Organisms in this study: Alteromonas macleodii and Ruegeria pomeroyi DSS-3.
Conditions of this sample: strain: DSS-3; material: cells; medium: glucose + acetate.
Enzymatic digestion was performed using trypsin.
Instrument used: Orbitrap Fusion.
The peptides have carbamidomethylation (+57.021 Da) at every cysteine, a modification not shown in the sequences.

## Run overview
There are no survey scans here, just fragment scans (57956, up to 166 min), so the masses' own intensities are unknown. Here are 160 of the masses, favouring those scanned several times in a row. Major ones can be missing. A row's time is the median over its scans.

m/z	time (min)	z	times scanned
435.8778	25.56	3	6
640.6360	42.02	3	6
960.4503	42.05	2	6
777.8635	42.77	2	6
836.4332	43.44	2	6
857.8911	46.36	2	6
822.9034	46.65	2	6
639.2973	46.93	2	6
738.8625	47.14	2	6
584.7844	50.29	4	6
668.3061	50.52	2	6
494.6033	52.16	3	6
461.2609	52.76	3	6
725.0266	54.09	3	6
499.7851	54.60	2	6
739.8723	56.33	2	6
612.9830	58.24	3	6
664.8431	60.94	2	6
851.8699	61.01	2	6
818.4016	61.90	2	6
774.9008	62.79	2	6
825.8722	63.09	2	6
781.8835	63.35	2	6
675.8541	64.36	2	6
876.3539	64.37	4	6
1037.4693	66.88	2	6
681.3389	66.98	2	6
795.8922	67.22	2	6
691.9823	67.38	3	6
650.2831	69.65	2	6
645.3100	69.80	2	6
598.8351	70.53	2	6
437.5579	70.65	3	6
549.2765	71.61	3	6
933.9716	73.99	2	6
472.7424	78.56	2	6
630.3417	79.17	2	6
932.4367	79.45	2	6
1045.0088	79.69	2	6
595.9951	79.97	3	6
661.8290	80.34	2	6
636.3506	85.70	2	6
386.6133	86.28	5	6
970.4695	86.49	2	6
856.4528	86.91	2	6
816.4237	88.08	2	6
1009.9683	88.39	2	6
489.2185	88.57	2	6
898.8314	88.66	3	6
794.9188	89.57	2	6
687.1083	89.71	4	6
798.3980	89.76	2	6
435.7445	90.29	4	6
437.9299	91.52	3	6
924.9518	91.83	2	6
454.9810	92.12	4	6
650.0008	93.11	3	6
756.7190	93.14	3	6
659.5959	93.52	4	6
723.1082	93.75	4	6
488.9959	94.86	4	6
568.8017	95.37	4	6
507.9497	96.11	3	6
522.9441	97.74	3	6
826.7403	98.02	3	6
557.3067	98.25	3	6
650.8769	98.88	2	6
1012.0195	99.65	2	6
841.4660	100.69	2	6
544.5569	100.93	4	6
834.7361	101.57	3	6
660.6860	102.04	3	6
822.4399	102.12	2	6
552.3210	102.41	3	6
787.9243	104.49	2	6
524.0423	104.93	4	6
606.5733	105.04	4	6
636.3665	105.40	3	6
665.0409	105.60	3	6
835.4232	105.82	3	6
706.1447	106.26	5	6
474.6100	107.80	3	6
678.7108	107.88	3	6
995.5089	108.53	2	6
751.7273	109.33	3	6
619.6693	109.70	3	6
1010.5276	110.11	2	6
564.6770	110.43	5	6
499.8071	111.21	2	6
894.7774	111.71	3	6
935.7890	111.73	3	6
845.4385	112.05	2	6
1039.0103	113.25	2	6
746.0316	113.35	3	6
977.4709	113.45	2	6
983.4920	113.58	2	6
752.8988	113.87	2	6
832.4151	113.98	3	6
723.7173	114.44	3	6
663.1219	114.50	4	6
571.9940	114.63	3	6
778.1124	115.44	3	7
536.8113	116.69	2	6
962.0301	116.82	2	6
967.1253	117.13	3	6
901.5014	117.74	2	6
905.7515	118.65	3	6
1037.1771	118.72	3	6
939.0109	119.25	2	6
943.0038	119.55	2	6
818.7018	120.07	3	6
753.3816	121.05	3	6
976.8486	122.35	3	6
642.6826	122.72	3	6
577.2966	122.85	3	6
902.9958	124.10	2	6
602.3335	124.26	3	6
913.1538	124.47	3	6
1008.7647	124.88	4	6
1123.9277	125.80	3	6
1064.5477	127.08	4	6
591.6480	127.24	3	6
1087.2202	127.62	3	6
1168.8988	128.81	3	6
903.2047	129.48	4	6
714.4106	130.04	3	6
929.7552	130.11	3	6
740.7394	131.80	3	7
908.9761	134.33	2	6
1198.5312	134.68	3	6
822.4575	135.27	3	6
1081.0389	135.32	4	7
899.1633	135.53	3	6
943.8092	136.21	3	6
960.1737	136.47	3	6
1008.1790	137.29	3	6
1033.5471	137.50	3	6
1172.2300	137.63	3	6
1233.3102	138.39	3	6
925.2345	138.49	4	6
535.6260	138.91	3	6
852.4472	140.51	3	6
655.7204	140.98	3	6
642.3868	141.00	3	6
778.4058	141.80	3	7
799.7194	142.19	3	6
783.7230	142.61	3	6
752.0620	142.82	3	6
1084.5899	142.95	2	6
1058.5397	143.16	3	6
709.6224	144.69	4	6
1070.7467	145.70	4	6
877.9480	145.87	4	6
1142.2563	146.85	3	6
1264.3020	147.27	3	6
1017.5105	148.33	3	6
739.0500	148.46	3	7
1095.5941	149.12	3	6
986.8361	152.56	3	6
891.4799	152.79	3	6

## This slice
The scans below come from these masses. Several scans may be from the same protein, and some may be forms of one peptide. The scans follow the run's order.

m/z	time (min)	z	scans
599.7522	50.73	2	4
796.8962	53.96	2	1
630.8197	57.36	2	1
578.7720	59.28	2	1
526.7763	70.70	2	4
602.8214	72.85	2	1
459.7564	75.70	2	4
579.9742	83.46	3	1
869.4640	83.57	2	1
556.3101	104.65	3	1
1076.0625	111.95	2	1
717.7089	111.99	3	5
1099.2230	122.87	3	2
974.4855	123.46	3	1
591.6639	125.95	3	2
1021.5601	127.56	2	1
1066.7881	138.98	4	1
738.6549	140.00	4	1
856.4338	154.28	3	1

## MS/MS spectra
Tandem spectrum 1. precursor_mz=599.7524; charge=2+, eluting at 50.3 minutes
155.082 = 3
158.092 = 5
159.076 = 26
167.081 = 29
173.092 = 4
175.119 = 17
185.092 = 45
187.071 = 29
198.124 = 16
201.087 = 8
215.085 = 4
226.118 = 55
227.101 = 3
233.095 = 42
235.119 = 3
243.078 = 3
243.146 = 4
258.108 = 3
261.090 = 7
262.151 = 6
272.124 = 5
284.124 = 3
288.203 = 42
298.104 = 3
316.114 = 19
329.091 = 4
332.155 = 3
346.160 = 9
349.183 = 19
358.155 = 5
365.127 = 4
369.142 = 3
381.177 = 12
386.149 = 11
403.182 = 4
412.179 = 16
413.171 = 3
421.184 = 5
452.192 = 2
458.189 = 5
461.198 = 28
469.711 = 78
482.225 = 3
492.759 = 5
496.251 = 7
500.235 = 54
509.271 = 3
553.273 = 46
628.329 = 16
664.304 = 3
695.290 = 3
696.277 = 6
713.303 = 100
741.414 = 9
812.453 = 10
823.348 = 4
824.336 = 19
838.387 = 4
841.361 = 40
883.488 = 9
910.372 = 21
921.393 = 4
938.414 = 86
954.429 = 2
Possible peptides:
  EMPQCGFSSR | 99%
Explained peaks:
y1-NH3	158.092
y1	175.119
internal PQ-CO	198.124
internal PQ	226.118
a2	233.095
b2-H2O	243.078
b2	261.090
y2	262.151
y3-NH3	332.155
y3	349.183
internal CGF	365.127
internal PQC	386.149
y7-H2O++	412.179
y7++	421.184
y8-NH3++	461.198
y8++	469.711
y4	496.251
y5	553.273
y6-H2O	695.290
y6-NH3	696.277
y6	713.303
y7-H2O	823.348
y7-NH3	824.336
y7	841.361
y8-NH3	921.393
y8	938.414

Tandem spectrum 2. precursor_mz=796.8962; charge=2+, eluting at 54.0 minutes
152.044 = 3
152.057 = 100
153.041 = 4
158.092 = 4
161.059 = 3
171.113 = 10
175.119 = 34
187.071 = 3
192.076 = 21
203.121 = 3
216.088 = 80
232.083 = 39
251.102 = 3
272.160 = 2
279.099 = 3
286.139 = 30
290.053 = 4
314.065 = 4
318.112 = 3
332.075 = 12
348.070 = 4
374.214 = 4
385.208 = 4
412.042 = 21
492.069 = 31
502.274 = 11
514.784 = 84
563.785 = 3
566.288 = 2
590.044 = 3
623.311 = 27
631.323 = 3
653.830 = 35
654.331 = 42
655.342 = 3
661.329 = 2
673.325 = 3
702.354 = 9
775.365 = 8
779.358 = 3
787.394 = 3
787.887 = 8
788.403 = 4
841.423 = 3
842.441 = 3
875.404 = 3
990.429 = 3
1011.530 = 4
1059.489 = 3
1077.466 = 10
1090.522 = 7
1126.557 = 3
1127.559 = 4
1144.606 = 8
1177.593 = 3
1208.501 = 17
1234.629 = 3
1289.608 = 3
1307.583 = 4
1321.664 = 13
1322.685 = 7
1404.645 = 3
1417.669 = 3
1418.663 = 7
Possible peptides:
  AVDYDGLRAEQAQR picked at isotope +1 | 99%
Explained peaks:
y1-NH3	158.092
b2	171.113
y1	175.119
b3	286.139
y3	374.214
y4	502.274
y9++	514.784
y10-NH3++	563.785
y5	631.323
y11++	653.830
y11++ iso1	654.331
y6	702.354
precursor-H2O++	787.394
precursor-NH3++	787.887
y7-NH3	841.423
y9-NH3	1011.530
b10	1090.522
y10-NH3	1126.557
y10-NH3 iso1	1127.559
b12	1289.608
y12-NH3	1404.645
b13	1417.669
b13 iso1	1418.663

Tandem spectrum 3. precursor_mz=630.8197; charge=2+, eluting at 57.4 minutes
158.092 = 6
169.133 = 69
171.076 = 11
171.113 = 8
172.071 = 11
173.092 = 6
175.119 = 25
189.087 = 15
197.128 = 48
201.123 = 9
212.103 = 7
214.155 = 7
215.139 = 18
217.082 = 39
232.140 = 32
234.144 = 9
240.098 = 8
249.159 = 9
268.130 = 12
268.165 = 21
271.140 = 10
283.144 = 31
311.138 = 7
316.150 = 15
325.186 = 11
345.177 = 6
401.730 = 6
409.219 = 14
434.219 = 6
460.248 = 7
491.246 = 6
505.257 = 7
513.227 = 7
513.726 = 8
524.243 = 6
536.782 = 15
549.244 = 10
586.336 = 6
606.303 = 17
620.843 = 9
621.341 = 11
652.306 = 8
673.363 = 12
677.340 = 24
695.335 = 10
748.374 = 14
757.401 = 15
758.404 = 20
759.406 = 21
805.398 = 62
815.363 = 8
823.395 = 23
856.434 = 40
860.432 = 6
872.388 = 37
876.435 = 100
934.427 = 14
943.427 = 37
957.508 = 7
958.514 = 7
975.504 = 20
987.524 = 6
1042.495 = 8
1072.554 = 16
Possible peptides:
  STPVAGAATAMAGR | 99%
Explained peaks:
y1-NH3	158.092
b2-H2O	171.076
y1	175.119
b2	189.087
y2	232.140
b3-H2O	268.130
internal PVA	268.165
internal AGAA	271.140
internal PVAG	325.186
y4	434.219
y5	505.257
y12++	536.782
y6	606.303
y7	677.340
y8	748.374
y9	805.398
y10	876.435
y11	975.504
y12	1072.554

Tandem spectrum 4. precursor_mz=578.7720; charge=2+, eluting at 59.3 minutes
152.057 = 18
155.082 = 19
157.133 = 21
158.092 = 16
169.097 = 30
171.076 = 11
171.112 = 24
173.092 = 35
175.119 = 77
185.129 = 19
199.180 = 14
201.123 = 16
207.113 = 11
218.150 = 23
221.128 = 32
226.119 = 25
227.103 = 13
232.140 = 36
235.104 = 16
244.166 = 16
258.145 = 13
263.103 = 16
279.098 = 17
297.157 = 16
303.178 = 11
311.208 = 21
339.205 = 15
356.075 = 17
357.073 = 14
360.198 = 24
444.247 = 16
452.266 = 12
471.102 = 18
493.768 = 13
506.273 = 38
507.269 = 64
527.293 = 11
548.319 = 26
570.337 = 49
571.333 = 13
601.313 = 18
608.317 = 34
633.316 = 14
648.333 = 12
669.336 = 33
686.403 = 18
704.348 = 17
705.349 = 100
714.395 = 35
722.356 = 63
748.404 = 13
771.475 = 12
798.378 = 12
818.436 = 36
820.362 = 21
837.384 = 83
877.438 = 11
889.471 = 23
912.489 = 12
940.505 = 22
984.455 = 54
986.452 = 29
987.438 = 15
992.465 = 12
Possible peptides:
  ATFDNTFQGR | 99%
Explained peaks:
b2-H2O	155.082
y1-NH3	158.092
b2	173.092
y1	175.119
y2	232.140
y3	360.198
y4	507.269
y5	608.317
y6-H2O	704.348
y6	722.356
y7-NH3	820.362
y7	837.384
y8	984.455
Looks chimeric with: LGPALGSGEVTR/2 at m/z 578.82, with b2 171.112, b4 339.205, y6 648.333, y7 705.349, y8 818.436, y9 889.471

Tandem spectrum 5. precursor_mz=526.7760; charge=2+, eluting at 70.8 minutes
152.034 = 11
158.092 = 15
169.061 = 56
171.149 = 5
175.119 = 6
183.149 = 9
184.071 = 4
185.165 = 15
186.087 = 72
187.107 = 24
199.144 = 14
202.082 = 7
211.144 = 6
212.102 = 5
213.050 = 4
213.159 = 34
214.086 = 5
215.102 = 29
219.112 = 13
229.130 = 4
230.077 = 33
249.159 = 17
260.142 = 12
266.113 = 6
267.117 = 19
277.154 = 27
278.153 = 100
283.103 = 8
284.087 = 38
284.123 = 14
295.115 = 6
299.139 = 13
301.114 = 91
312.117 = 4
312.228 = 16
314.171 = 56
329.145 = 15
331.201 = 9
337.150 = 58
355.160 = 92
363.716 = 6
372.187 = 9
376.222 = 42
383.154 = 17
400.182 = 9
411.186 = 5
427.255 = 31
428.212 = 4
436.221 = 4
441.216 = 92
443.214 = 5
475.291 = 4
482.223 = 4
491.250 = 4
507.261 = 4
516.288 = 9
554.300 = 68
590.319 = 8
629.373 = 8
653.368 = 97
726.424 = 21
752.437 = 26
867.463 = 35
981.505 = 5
Possible peptides:
  ANDVVLYMK | 99%
Explained peaks:
a2	158.092
b2-NH3	169.061
internal VV-CO	171.149
internal VL-CO	185.165
b2	186.087
internal DV-CO	187.107
internal VV	199.144
internal ND-CO	202.082
internal VL	213.159
internal DV	215.102
internal ND	230.077
internal LY-CO	249.159
y2-H2O	260.142
internal LY	277.154
y2	278.153
b3-H2O	283.103
b3-NH3	284.087
b3	301.114
internal VVL	312.228
internal DVV	314.171
internal NDV	329.145
a4	372.187
internal VLY	376.222
b4-NH3	383.154
b4	400.182
internal DVVL	427.255
internal NDVV	428.212
y3	441.216
internal VVLY	475.291
b5-NH3	482.223
internal VLYM	507.261
y4	554.300
y5	653.368
y6	752.437
y7	867.463
y8	981.505

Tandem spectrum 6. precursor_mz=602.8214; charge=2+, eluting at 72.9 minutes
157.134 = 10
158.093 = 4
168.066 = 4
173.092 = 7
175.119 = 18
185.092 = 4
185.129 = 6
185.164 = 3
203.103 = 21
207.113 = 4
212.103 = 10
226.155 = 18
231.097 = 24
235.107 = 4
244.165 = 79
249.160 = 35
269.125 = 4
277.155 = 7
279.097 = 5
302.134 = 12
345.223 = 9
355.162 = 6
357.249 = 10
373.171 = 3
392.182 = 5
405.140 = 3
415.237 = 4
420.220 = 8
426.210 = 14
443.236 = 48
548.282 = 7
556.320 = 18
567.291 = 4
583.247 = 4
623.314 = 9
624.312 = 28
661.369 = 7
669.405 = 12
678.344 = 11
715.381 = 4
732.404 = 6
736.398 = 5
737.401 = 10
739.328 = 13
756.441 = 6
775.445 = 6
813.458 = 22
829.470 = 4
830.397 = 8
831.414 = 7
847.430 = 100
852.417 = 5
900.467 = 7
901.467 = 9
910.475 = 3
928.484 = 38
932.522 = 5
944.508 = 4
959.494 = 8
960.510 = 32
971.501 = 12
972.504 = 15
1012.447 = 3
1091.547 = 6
Possible peptides:
  LYDGSIIPGNR | 99%
Explained peaks:
y1-NH3	158.093
y1	175.119
a2	249.160
internal PGN	269.125
b2	277.155
internal DGSI	373.171
b3	392.182
y4-NH3	426.210
y4	443.236
y5	556.320
y6	669.405
y7	756.441
y8	813.458
y9-H2O	910.475
y9	928.484
y10	1091.547
Looks chimeric with: ATPSHSTLCLDGFSSAR/3 at m/z 602.95, with b2 173.092, y4 420.220, y5 567.291, y6 624.312, y8 852.417, y9 1012.447

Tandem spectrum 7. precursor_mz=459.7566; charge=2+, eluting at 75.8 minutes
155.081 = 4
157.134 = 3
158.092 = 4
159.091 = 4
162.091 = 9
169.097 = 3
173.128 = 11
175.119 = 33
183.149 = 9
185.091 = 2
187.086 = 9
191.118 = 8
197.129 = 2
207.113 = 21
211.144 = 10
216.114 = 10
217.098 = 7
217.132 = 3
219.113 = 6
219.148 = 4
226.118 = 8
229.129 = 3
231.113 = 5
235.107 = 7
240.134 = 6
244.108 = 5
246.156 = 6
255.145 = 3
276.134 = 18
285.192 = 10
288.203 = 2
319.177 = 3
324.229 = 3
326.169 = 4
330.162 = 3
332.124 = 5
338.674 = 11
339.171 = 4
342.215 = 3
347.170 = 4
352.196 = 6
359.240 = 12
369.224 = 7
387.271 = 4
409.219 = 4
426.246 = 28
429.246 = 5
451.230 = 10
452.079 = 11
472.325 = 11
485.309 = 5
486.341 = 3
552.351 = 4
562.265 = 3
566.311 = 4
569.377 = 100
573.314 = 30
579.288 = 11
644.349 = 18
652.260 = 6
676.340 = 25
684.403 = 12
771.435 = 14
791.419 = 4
Possible peptides:
  FSDPLIAR | 99%
Explained peaks:
y1-NH3	158.092
y1	175.119
internal PL-CO	183.149
a2	207.113
internal PL	211.144
b2-H2O	217.098
y2-NH3	229.129
b2	235.107
y2	246.156
y5++	285.192
internal PLI	324.229
internal DPL	326.169
b3-H2O	332.124
y3-NH3	342.215
y3	359.240
y4	472.325
y5-NH3	552.351
y5	569.377
y6	684.403
y7	771.435

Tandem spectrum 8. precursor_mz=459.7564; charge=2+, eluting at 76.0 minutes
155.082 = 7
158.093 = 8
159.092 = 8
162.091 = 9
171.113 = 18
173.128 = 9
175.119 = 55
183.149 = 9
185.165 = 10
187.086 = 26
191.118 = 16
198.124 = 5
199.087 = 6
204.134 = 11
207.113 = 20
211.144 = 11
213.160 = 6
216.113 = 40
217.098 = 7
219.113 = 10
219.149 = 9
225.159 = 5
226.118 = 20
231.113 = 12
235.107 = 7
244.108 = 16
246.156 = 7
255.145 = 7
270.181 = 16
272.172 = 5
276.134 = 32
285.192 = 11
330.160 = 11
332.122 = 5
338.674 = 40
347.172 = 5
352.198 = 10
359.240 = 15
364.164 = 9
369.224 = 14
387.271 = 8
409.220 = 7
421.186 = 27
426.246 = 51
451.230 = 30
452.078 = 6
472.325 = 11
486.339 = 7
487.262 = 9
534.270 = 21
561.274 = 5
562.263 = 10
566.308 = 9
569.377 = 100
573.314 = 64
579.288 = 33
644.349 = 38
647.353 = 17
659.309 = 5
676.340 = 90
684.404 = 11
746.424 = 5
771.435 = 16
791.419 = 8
The same precursor as scan 7 and at about the same time. The peaks in common include scan 7's y1, y2, y3, y4, y5, y5++, y6 and y7.
Possible peptides:
  FSDPLIAR | 99%
Explained peaks:
y1-NH3	158.093
y1	175.119
a2	207.113
b2-H2O	217.098
b2	235.107
y2	246.156
y5++	285.192
b3-H2O	332.122
y3	359.240
y4	472.325
y5	569.377
y6	684.404
y7	771.435

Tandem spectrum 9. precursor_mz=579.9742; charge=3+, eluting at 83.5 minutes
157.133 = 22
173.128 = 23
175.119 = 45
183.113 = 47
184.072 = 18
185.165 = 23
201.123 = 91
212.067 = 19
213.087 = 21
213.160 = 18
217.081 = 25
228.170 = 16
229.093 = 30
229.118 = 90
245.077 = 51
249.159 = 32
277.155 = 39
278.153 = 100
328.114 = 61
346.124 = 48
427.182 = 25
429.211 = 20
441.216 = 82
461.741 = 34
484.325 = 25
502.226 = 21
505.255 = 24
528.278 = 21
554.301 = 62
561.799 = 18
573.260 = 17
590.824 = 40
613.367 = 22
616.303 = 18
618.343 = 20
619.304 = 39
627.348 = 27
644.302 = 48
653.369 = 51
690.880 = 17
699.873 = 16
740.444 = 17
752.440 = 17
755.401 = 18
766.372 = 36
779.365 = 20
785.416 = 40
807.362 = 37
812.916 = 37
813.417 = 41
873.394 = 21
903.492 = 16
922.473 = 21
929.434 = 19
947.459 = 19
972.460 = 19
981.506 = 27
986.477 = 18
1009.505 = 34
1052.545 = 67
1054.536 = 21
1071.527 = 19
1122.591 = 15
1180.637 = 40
Against scan 5, the neutral mass is about 685.36 Da heavier. The peaks in common include scan 5's y2, y3, y4, y5, y6 and y8. Moved by the same mass: that scan's b3 to 986.477 (b9 here).
Possible peptides:
  IDETVKANDVVLYMK | 99%
Explained peaks:
a2	201.123
b2	229.118
y2	278.153
internal DET-H2O	328.114
internal DET	346.124
internal KAND	429.211
y3	441.216
y4	554.301
y10++	590.824
y5	653.369
y12++	690.880
y6	752.440
y13++	755.401
y14++	812.916
y14++ iso1	813.417
y8	981.506
b9	986.477
y9	1052.545
y10	1180.637

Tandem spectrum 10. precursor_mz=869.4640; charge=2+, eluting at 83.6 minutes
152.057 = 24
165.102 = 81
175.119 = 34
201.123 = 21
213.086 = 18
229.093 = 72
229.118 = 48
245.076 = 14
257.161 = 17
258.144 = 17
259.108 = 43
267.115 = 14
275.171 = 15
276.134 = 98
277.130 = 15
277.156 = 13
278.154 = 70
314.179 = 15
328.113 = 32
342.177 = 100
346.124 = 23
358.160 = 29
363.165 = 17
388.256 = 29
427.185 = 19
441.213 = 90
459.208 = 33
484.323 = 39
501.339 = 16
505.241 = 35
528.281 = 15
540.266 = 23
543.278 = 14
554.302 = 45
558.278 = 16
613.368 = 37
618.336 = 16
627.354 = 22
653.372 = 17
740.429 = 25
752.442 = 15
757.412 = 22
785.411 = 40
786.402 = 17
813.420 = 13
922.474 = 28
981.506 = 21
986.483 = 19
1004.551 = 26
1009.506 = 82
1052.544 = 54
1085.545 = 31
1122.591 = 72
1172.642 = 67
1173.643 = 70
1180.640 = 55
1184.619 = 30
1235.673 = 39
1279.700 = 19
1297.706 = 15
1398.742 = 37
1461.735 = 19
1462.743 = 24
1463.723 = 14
The same neutral mass as scan 9, in a different charge state and at about the same time. Shared peaks include that scan's y2, y3, y4, y5, y6, y8, y9 and y10.
Possible peptides:
  IDETVKANDVVLYMK | 90%
Explained peaks:
a2	201.123
b2	229.118
y2	278.154
internal DET-H2O	328.113
internal DET	346.124
b3	358.160
y3	441.213
b4	459.208
b5-H2O	540.266
b10++	543.278
y4	554.302
b5	558.278
y5	653.372
y6	752.442
b7	757.412
y8	981.506
b9	986.483
y9	1052.544
b10	1085.545
y10	1180.640
b11	1184.619
y11	1279.700
b12	1297.706
Looks chimeric with: FQSSDPAGNANFILQK/2 at m/z 868.94, with y2 275.171, b2 276.134, b3 363.165, y3 388.256, y4 501.339, y9 1004.551, y11 1172.642, y14 1461.735

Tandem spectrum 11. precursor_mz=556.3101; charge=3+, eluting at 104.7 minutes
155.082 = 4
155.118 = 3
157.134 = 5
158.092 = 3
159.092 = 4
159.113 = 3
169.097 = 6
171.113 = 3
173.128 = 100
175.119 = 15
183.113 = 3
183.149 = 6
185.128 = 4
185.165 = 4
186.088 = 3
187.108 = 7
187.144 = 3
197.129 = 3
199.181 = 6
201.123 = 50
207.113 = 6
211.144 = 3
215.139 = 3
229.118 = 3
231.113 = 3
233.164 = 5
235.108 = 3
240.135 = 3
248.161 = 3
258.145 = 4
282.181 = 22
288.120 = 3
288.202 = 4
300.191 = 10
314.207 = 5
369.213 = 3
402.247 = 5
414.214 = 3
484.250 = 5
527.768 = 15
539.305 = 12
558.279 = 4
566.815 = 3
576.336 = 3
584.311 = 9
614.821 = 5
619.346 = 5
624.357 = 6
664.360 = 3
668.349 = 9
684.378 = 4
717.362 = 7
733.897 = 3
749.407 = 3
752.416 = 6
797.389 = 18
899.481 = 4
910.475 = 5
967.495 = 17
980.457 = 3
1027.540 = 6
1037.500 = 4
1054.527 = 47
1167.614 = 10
Possible peptides:
  TVVSLISGIEEHNIR | 99%
Explained peaks:
y1-NH3	158.092
internal VS-CO	159.113
internal VS-H2O	169.097
internal GI	171.113
a2	173.128
y1	175.119
b2-H2O	183.113
internal VS	187.108
b2	201.123
internal ISG-H2O	240.135
internal ISG	258.145
b3-H2O	282.181
y2	288.202
b3	300.191
internal SLI	314.207
b4-H2O	369.213
y3	402.247
y8++	484.250
y9++	527.768
y4	539.305
y10++	584.311
y5	668.349
y13++	733.897
y6	797.389
y7	910.475
y8	967.495
y9-NH3	1037.500
y9	1054.527
y10	1167.614

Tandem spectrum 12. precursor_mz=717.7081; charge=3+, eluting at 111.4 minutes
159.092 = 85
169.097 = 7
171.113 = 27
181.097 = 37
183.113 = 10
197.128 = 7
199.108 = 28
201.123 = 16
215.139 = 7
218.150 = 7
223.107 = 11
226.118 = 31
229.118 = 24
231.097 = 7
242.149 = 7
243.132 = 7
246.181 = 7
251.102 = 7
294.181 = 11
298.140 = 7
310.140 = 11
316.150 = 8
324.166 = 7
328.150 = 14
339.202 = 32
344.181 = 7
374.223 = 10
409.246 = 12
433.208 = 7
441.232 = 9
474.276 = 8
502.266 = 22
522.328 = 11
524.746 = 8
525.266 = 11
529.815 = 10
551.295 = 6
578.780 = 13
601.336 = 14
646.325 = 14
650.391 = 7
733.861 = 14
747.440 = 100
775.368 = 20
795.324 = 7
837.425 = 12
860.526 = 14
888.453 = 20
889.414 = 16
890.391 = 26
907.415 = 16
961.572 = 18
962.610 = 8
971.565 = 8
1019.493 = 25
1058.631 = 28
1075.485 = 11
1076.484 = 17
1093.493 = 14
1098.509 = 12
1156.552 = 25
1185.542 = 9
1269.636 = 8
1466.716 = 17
Possible peptides:
  QGIKDYSDWPTIPQLYVK | 99%
Explained peaks:
immonium W	159.092
internal GI	171.113
internal PT-H2O	181.097
internal TI-H2O	197.128
internal PT	199.108
internal TI	215.139
internal YS-CO	223.107
internal PQ	226.118
internal QL	242.149
y2	246.181
internal YS	251.102
internal IPQ	339.202
y6++	374.223
y3	409.246
internal PQLY	502.266
y4	522.328
b5-NH3	525.266
y9++	529.815
internal PQLYV	601.336
y5	650.391
y6	747.440
b7-NH3	775.368
y7	860.526
b8-NH3	890.391
b8	907.415
y8	961.572
y9	1058.631
b9-H2O	1075.485
b9	1093.493

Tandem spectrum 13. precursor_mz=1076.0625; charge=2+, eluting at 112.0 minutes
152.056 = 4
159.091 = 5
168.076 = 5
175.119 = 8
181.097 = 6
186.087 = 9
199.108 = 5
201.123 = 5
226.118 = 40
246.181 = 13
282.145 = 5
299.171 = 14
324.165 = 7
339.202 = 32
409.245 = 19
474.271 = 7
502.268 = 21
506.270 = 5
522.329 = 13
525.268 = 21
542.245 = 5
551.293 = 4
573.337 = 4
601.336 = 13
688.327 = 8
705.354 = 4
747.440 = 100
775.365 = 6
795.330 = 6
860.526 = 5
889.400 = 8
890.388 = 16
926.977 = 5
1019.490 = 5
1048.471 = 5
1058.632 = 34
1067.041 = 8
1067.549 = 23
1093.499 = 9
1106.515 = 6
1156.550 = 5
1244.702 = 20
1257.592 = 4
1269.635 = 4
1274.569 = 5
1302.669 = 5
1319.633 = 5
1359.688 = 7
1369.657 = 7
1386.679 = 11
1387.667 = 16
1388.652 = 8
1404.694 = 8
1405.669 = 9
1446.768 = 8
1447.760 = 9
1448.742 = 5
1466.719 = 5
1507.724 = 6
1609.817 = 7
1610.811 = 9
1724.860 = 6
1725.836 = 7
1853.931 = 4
The same neutral mass as scan 12, at another charge. Shared peaks include scan 12's b9, y2, y3, y4, y6, y7 and y9.
Possible peptides:
  QGIKDYSDWPTIPQLYVK | 99%
Explained peaks:
immonium W	159.091
b2-H2O	168.076
internal PT-H2O	181.097
b2	186.087
internal PT	199.108
internal PQ	226.118
y2	246.181
b3-NH3	282.145
b3	299.171
internal IPQ	339.202
y3	409.245
internal PQLY	502.268
y4	522.329
b5-NH3	525.268
internal PQLYV	601.336
b6-NH3	688.327
b6	705.354
y6	747.440
b7-NH3	775.365
y7	860.526
b8-H2O	889.400
b8-NH3	890.388
y15++	926.977
y9	1058.632
precursor-H2O++	1067.041
precursor-NH3++	1067.549
b9	1093.499
y10	1244.702
b11-NH3	1274.569
b12-H2O	1386.679
b12-NH3	1387.667
b12	1404.694
y12	1446.768
y12 iso1	1447.760
y13	1609.817
y13 iso1	1610.811
y14	1724.860
b15-NH3	1725.836

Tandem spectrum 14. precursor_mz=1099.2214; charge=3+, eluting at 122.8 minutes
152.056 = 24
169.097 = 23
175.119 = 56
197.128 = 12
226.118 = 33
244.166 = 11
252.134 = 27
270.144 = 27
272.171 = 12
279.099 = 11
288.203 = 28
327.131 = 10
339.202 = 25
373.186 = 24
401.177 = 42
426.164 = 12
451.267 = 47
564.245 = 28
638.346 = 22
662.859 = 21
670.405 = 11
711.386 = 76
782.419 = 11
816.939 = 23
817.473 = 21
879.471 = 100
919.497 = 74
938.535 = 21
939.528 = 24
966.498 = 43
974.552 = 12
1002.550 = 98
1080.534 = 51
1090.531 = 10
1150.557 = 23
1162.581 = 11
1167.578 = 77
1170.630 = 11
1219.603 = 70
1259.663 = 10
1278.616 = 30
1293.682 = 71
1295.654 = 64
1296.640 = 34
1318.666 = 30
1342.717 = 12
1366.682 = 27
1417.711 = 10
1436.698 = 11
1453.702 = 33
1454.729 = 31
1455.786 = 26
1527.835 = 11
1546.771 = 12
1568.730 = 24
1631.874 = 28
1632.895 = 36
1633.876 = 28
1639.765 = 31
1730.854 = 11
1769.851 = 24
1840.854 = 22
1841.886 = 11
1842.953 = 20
Possible peptides: no confident match
Part of the spectrum fits: GFRLPVFGQPATALAEADSAQSNSPAPYYLR/3 at m/z 1098.89, with y1 175.119, y2 288.203, y3 451.267, b6 670.405, y5 711.386, y6 782.419, b7 817.473, y7 879.471, y8 966.498, b9 1002.550, y10 1167.578, y12 1366.682, y13 1453.702, y14 1568.730, y15 1639.765

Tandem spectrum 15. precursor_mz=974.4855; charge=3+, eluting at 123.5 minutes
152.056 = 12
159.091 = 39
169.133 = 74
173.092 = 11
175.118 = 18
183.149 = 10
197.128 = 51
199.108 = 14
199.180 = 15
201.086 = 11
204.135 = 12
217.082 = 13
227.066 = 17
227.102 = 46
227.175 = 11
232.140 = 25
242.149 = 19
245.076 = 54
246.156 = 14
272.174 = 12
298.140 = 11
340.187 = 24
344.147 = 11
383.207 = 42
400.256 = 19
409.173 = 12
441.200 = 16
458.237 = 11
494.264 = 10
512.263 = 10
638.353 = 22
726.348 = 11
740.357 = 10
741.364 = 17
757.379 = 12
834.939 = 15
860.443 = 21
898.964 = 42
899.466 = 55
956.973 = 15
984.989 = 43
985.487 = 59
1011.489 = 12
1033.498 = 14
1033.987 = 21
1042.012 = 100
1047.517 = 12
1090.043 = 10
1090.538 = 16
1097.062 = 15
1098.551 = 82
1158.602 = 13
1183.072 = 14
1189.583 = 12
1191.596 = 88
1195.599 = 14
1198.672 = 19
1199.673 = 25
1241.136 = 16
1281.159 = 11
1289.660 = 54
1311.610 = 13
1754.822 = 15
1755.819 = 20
Possible peptides:
  EDVPVWLNGDQTQVQALMRPWPEGR | 99%
Explained peaks:
immonium W	159.091
internal VP-CO	169.133
y1	175.118
internal VP	197.128
internal PE-CO	199.108
a2	217.082
b2-H2O	227.066
internal PE	227.102
y2	232.140
b2	245.076
b3	344.147
internal PVW	383.207
b4	441.200
y4	458.237
b6	726.348
y6	741.364
y14++	834.939
y15++	898.964
y15++ iso1	899.466
y17++	984.989
y17++ iso1	985.487
y8-NH3	1011.489
y18-NH3++	1033.498
y18++	1042.012
y19-NH3++	1090.043
y19-NH3++ iso1	1090.538
y19++	1098.551
y20-NH3++	1183.072
y20++	1191.596
y10-NH3	1195.599
y21++	1241.136
b22++	1281.159
y22++	1289.660

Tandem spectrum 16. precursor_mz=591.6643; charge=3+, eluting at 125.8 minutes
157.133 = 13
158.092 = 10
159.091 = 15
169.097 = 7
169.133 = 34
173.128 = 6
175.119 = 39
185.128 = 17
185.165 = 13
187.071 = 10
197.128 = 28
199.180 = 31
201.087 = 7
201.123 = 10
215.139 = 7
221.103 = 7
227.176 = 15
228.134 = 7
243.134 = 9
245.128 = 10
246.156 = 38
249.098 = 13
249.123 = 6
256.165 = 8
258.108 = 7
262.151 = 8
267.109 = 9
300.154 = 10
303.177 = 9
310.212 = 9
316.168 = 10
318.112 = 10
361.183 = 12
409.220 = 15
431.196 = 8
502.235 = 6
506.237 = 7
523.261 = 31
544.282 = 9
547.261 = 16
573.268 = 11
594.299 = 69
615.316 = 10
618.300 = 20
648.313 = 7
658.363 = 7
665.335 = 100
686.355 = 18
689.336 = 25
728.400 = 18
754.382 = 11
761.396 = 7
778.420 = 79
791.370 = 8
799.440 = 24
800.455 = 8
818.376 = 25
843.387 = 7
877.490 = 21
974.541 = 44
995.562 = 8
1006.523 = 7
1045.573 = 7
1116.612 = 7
Possible peptides:
  LLGEMLAAPVIAANFSR | 99%
Explained peaks:
internal LA-CO	157.133
y1-NH3	158.092
internal AP	169.097
internal PV-CO	169.133
y1	175.119
internal LA	185.128
internal GE	187.071
internal PV	197.128
a2	199.180
b2	227.176
y2-NH3	245.128
internal LAA	256.165
y2	262.151
internal LGE	300.154
internal PVI	310.212
internal MLA	316.168
internal GEM	318.112
y3	409.220
internal LGEM	431.196
y4-NH3	506.237
y4	523.261
b5	544.282
y5	594.299
y6-NH3	648.313
y6	665.335
b7	728.400
y7-NH3	761.396
y7	778.420
b8	799.440
y8	877.490
y9	974.541
b10	995.562
y10	1045.573
y11	1116.612
Looks chimeric with: SNQELEAAIEAAWDAR/3 at m/z 591.95, with y2 246.156, y3 361.183, y4 547.261, y5 618.300, y6 689.336, y7 818.376, b8 843.387

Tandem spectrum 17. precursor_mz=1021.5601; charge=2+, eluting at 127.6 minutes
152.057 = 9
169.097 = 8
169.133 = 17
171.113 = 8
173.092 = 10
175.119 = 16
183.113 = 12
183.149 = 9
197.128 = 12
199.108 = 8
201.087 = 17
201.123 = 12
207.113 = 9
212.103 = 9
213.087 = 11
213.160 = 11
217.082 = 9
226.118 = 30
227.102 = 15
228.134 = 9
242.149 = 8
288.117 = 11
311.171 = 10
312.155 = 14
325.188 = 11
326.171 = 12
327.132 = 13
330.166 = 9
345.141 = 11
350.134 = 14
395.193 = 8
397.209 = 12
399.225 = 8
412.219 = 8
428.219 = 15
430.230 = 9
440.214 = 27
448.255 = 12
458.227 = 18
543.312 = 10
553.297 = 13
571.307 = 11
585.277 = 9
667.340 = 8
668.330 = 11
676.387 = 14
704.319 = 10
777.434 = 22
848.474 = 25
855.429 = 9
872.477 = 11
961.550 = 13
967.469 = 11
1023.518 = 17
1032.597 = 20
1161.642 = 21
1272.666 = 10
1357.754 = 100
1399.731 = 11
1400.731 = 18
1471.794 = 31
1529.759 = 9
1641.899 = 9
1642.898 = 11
Possible peptides:
  LSEAGLNPVEALATSSELIK | 90%
Explained peaks:
internal PV-CO	169.133
internal GL	171.113
internal AT	173.092
b2-H2O	183.113
internal PV	197.128
internal EA	201.087
b2	201.123
internal NP	212.103
internal SE	217.082
internal LN	228.134
internal AGL	242.149
internal SEA	288.117
internal NPV	311.171
b3-H2O	312.155
internal LNP	325.188
internal PVE	326.171
b3	330.166
internal SEAG	345.141
internal PVEA	397.209
a5	430.230
b5-H2O	440.214
b5	458.227
a6	543.312
b6-H2O	553.297
b6	571.307
b7-H2O	667.340
b7-NH3	668.330
y6	676.387
y7	777.434
y8	848.474
y9	961.550
y10	1032.597
y11	1161.642
y13	1357.754
y14	1471.794
y16	1641.899
y16 iso1	1642.898

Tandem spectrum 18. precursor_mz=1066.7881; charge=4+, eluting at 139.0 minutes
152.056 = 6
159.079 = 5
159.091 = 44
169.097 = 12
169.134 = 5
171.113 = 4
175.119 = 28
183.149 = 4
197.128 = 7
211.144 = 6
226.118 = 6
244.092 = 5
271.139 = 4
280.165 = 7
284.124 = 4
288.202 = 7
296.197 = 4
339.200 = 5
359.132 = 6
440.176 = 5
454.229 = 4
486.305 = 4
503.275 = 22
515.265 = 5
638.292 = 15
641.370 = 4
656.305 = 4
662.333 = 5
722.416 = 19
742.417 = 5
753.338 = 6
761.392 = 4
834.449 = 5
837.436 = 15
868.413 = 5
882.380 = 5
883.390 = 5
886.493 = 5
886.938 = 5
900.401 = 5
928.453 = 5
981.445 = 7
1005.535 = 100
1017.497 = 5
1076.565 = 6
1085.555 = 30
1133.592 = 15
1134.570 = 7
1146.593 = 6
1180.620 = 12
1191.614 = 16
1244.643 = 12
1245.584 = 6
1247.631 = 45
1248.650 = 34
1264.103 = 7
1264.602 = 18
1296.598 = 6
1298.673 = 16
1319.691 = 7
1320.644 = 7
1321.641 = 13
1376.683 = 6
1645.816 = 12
Possible peptides: none found

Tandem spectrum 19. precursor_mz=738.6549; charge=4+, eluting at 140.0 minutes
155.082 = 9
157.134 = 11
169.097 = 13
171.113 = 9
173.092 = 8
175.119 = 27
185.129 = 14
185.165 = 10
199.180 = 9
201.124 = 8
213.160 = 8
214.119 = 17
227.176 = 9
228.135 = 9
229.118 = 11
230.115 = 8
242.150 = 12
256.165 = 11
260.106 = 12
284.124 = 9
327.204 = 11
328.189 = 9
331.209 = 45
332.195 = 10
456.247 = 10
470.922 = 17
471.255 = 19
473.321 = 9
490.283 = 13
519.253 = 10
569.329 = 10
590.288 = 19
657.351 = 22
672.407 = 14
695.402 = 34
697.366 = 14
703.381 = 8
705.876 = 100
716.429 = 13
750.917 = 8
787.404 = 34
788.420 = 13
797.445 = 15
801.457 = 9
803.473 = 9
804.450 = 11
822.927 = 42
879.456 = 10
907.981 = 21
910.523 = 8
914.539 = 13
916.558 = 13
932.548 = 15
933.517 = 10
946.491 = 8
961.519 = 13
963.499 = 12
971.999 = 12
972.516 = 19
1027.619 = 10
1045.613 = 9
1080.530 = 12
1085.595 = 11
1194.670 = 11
Possible peptides:
  AAALELLDLVQGLAYPGTGAQVTRPDGVR | 99%
Explained peaks:
internal PG	155.082
internal AL-CO	157.134
internal GL	171.113
y1	175.119
internal AL	185.129
internal LV-CO	185.165
internal LL-CO	199.180
internal VT	201.124
internal LV	213.160
b3	214.119
internal LL	227.176
internal VQ	228.135
internal LD	229.118
internal TGA	230.115
internal GLA	242.150
internal AAL	256.165
b4	327.204
internal DLV	328.189
y3	331.209
b5	456.247
y14+++	470.922
y14+++ iso1	471.255
b6	569.329
y13++	657.351
y14-NH3++	697.366
y14++	705.876
y15++	787.404
b8	797.445
y16++	822.927
y17++	879.456
y18++	907.981
b9	910.523
y19-NH3++	963.499
y19++	971.999
b12	1194.670

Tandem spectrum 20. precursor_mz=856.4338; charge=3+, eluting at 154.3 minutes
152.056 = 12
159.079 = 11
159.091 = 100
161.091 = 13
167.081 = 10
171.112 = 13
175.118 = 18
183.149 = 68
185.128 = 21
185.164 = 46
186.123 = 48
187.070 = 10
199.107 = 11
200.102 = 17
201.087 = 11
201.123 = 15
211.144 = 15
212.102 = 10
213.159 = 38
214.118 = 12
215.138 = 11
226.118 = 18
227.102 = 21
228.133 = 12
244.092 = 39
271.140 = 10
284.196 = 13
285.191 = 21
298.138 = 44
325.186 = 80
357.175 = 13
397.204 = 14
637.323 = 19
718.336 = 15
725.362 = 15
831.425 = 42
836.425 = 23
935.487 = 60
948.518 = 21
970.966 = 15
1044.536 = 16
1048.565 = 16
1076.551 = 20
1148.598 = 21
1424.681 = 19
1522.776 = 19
Possible peptides:
  VAGVLNYMGVAYADVNVLADDEIR | 90%
Explained peaks:
b2	171.112
y1	175.118
b3	228.133
y6	718.336
y7	831.425
y9	1044.536
b14	1424.681

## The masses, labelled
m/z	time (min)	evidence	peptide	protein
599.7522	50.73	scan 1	EMPQCGFSSR	Glutaredoxin (Q5LSA0)
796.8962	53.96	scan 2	AVDYDGLRAEQAQR picked at isotope +1	coxL-2
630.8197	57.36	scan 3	STPVAGAATAMAGR	coxL-2
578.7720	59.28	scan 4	ATFDNTFQGR	Adenylate/guanylate cyclase (Q5LVX3)
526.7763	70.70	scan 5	ANDVVLYMK	Glutaredoxin (Q5LSA0)
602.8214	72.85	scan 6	LYDGSIIPGNR	N-formylglutamate amidohydrolase family protein (Q5LMG2)
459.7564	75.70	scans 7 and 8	FSDPLIAR	N-formylglutamate amidohydrolase family protein (Q5LMG2)
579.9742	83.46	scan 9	IDETVKANDVVLYMK	Glutaredoxin (Q5LSA0)
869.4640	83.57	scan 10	IDETVKANDVVLYMK	Glutaredoxin (Q5LSA0)
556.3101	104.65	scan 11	TVVSLISGIEEHNIR	coxL-2
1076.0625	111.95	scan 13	QGIKDYSDWPTIPQLYVK	Glutaredoxin (Q5LSA0)
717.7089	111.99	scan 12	QGIKDYSDWPTIPQLYVK	Glutaredoxin (Q5LSA0)
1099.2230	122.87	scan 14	unlabelled	-
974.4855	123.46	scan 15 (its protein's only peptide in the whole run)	EDVPVWLNGDQTQVQALMRPWPEGR	Abasic site processing protein (Q5LWA6) (rests on one peptide)
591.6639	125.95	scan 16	LLGEMLAAPVIAANFSR	N-formylglutamate amidohydrolase family protein (Q5LMG2)
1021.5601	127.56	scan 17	LSEAGLNPVEALATSSELIK	Adenylate/guanylate cyclase (Q5LVX3)
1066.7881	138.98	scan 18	unlabelled	-
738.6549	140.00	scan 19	AAALELLDLVQGLAYPGTGAQVTRPDGVR	DUF3445 domain-containing protein (Q5LR34)
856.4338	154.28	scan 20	VAGVLNYMGVAYADVNVLADDEIR	Glutaredoxin (Q5LSA0)

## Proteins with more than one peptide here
- Scans 1, 5, 9, 10, 12, 13 and 20: 5 peptides of Glutaredoxin (SPO1868, Q5LSA0). These scans cover residues 8-22 and 26-77 of its 120 residues.
- Scans 2, 3 and 11: 3 peptides of Carbon monoxide dehydrogenase large chain (coxL-2, Q5LQT9). These scans cover residues 247-261, 453-466 and 572-585 of its 809 residues.
- Scans 4 and 17: 2 peptides of Adenylate/guanylate cyclase (SPO0572, Q5LVX3). These scans cover residues 53-62 and 123-142 of its 571 residues.
- Scans 6, 7, 8 and 16: 3 peptides of N-formylglutamate amidohydrolase family protein (SPO3601, Q5LMG2). These scans cover residues 60-76, 94-104 and 167-174 of its 245 residues.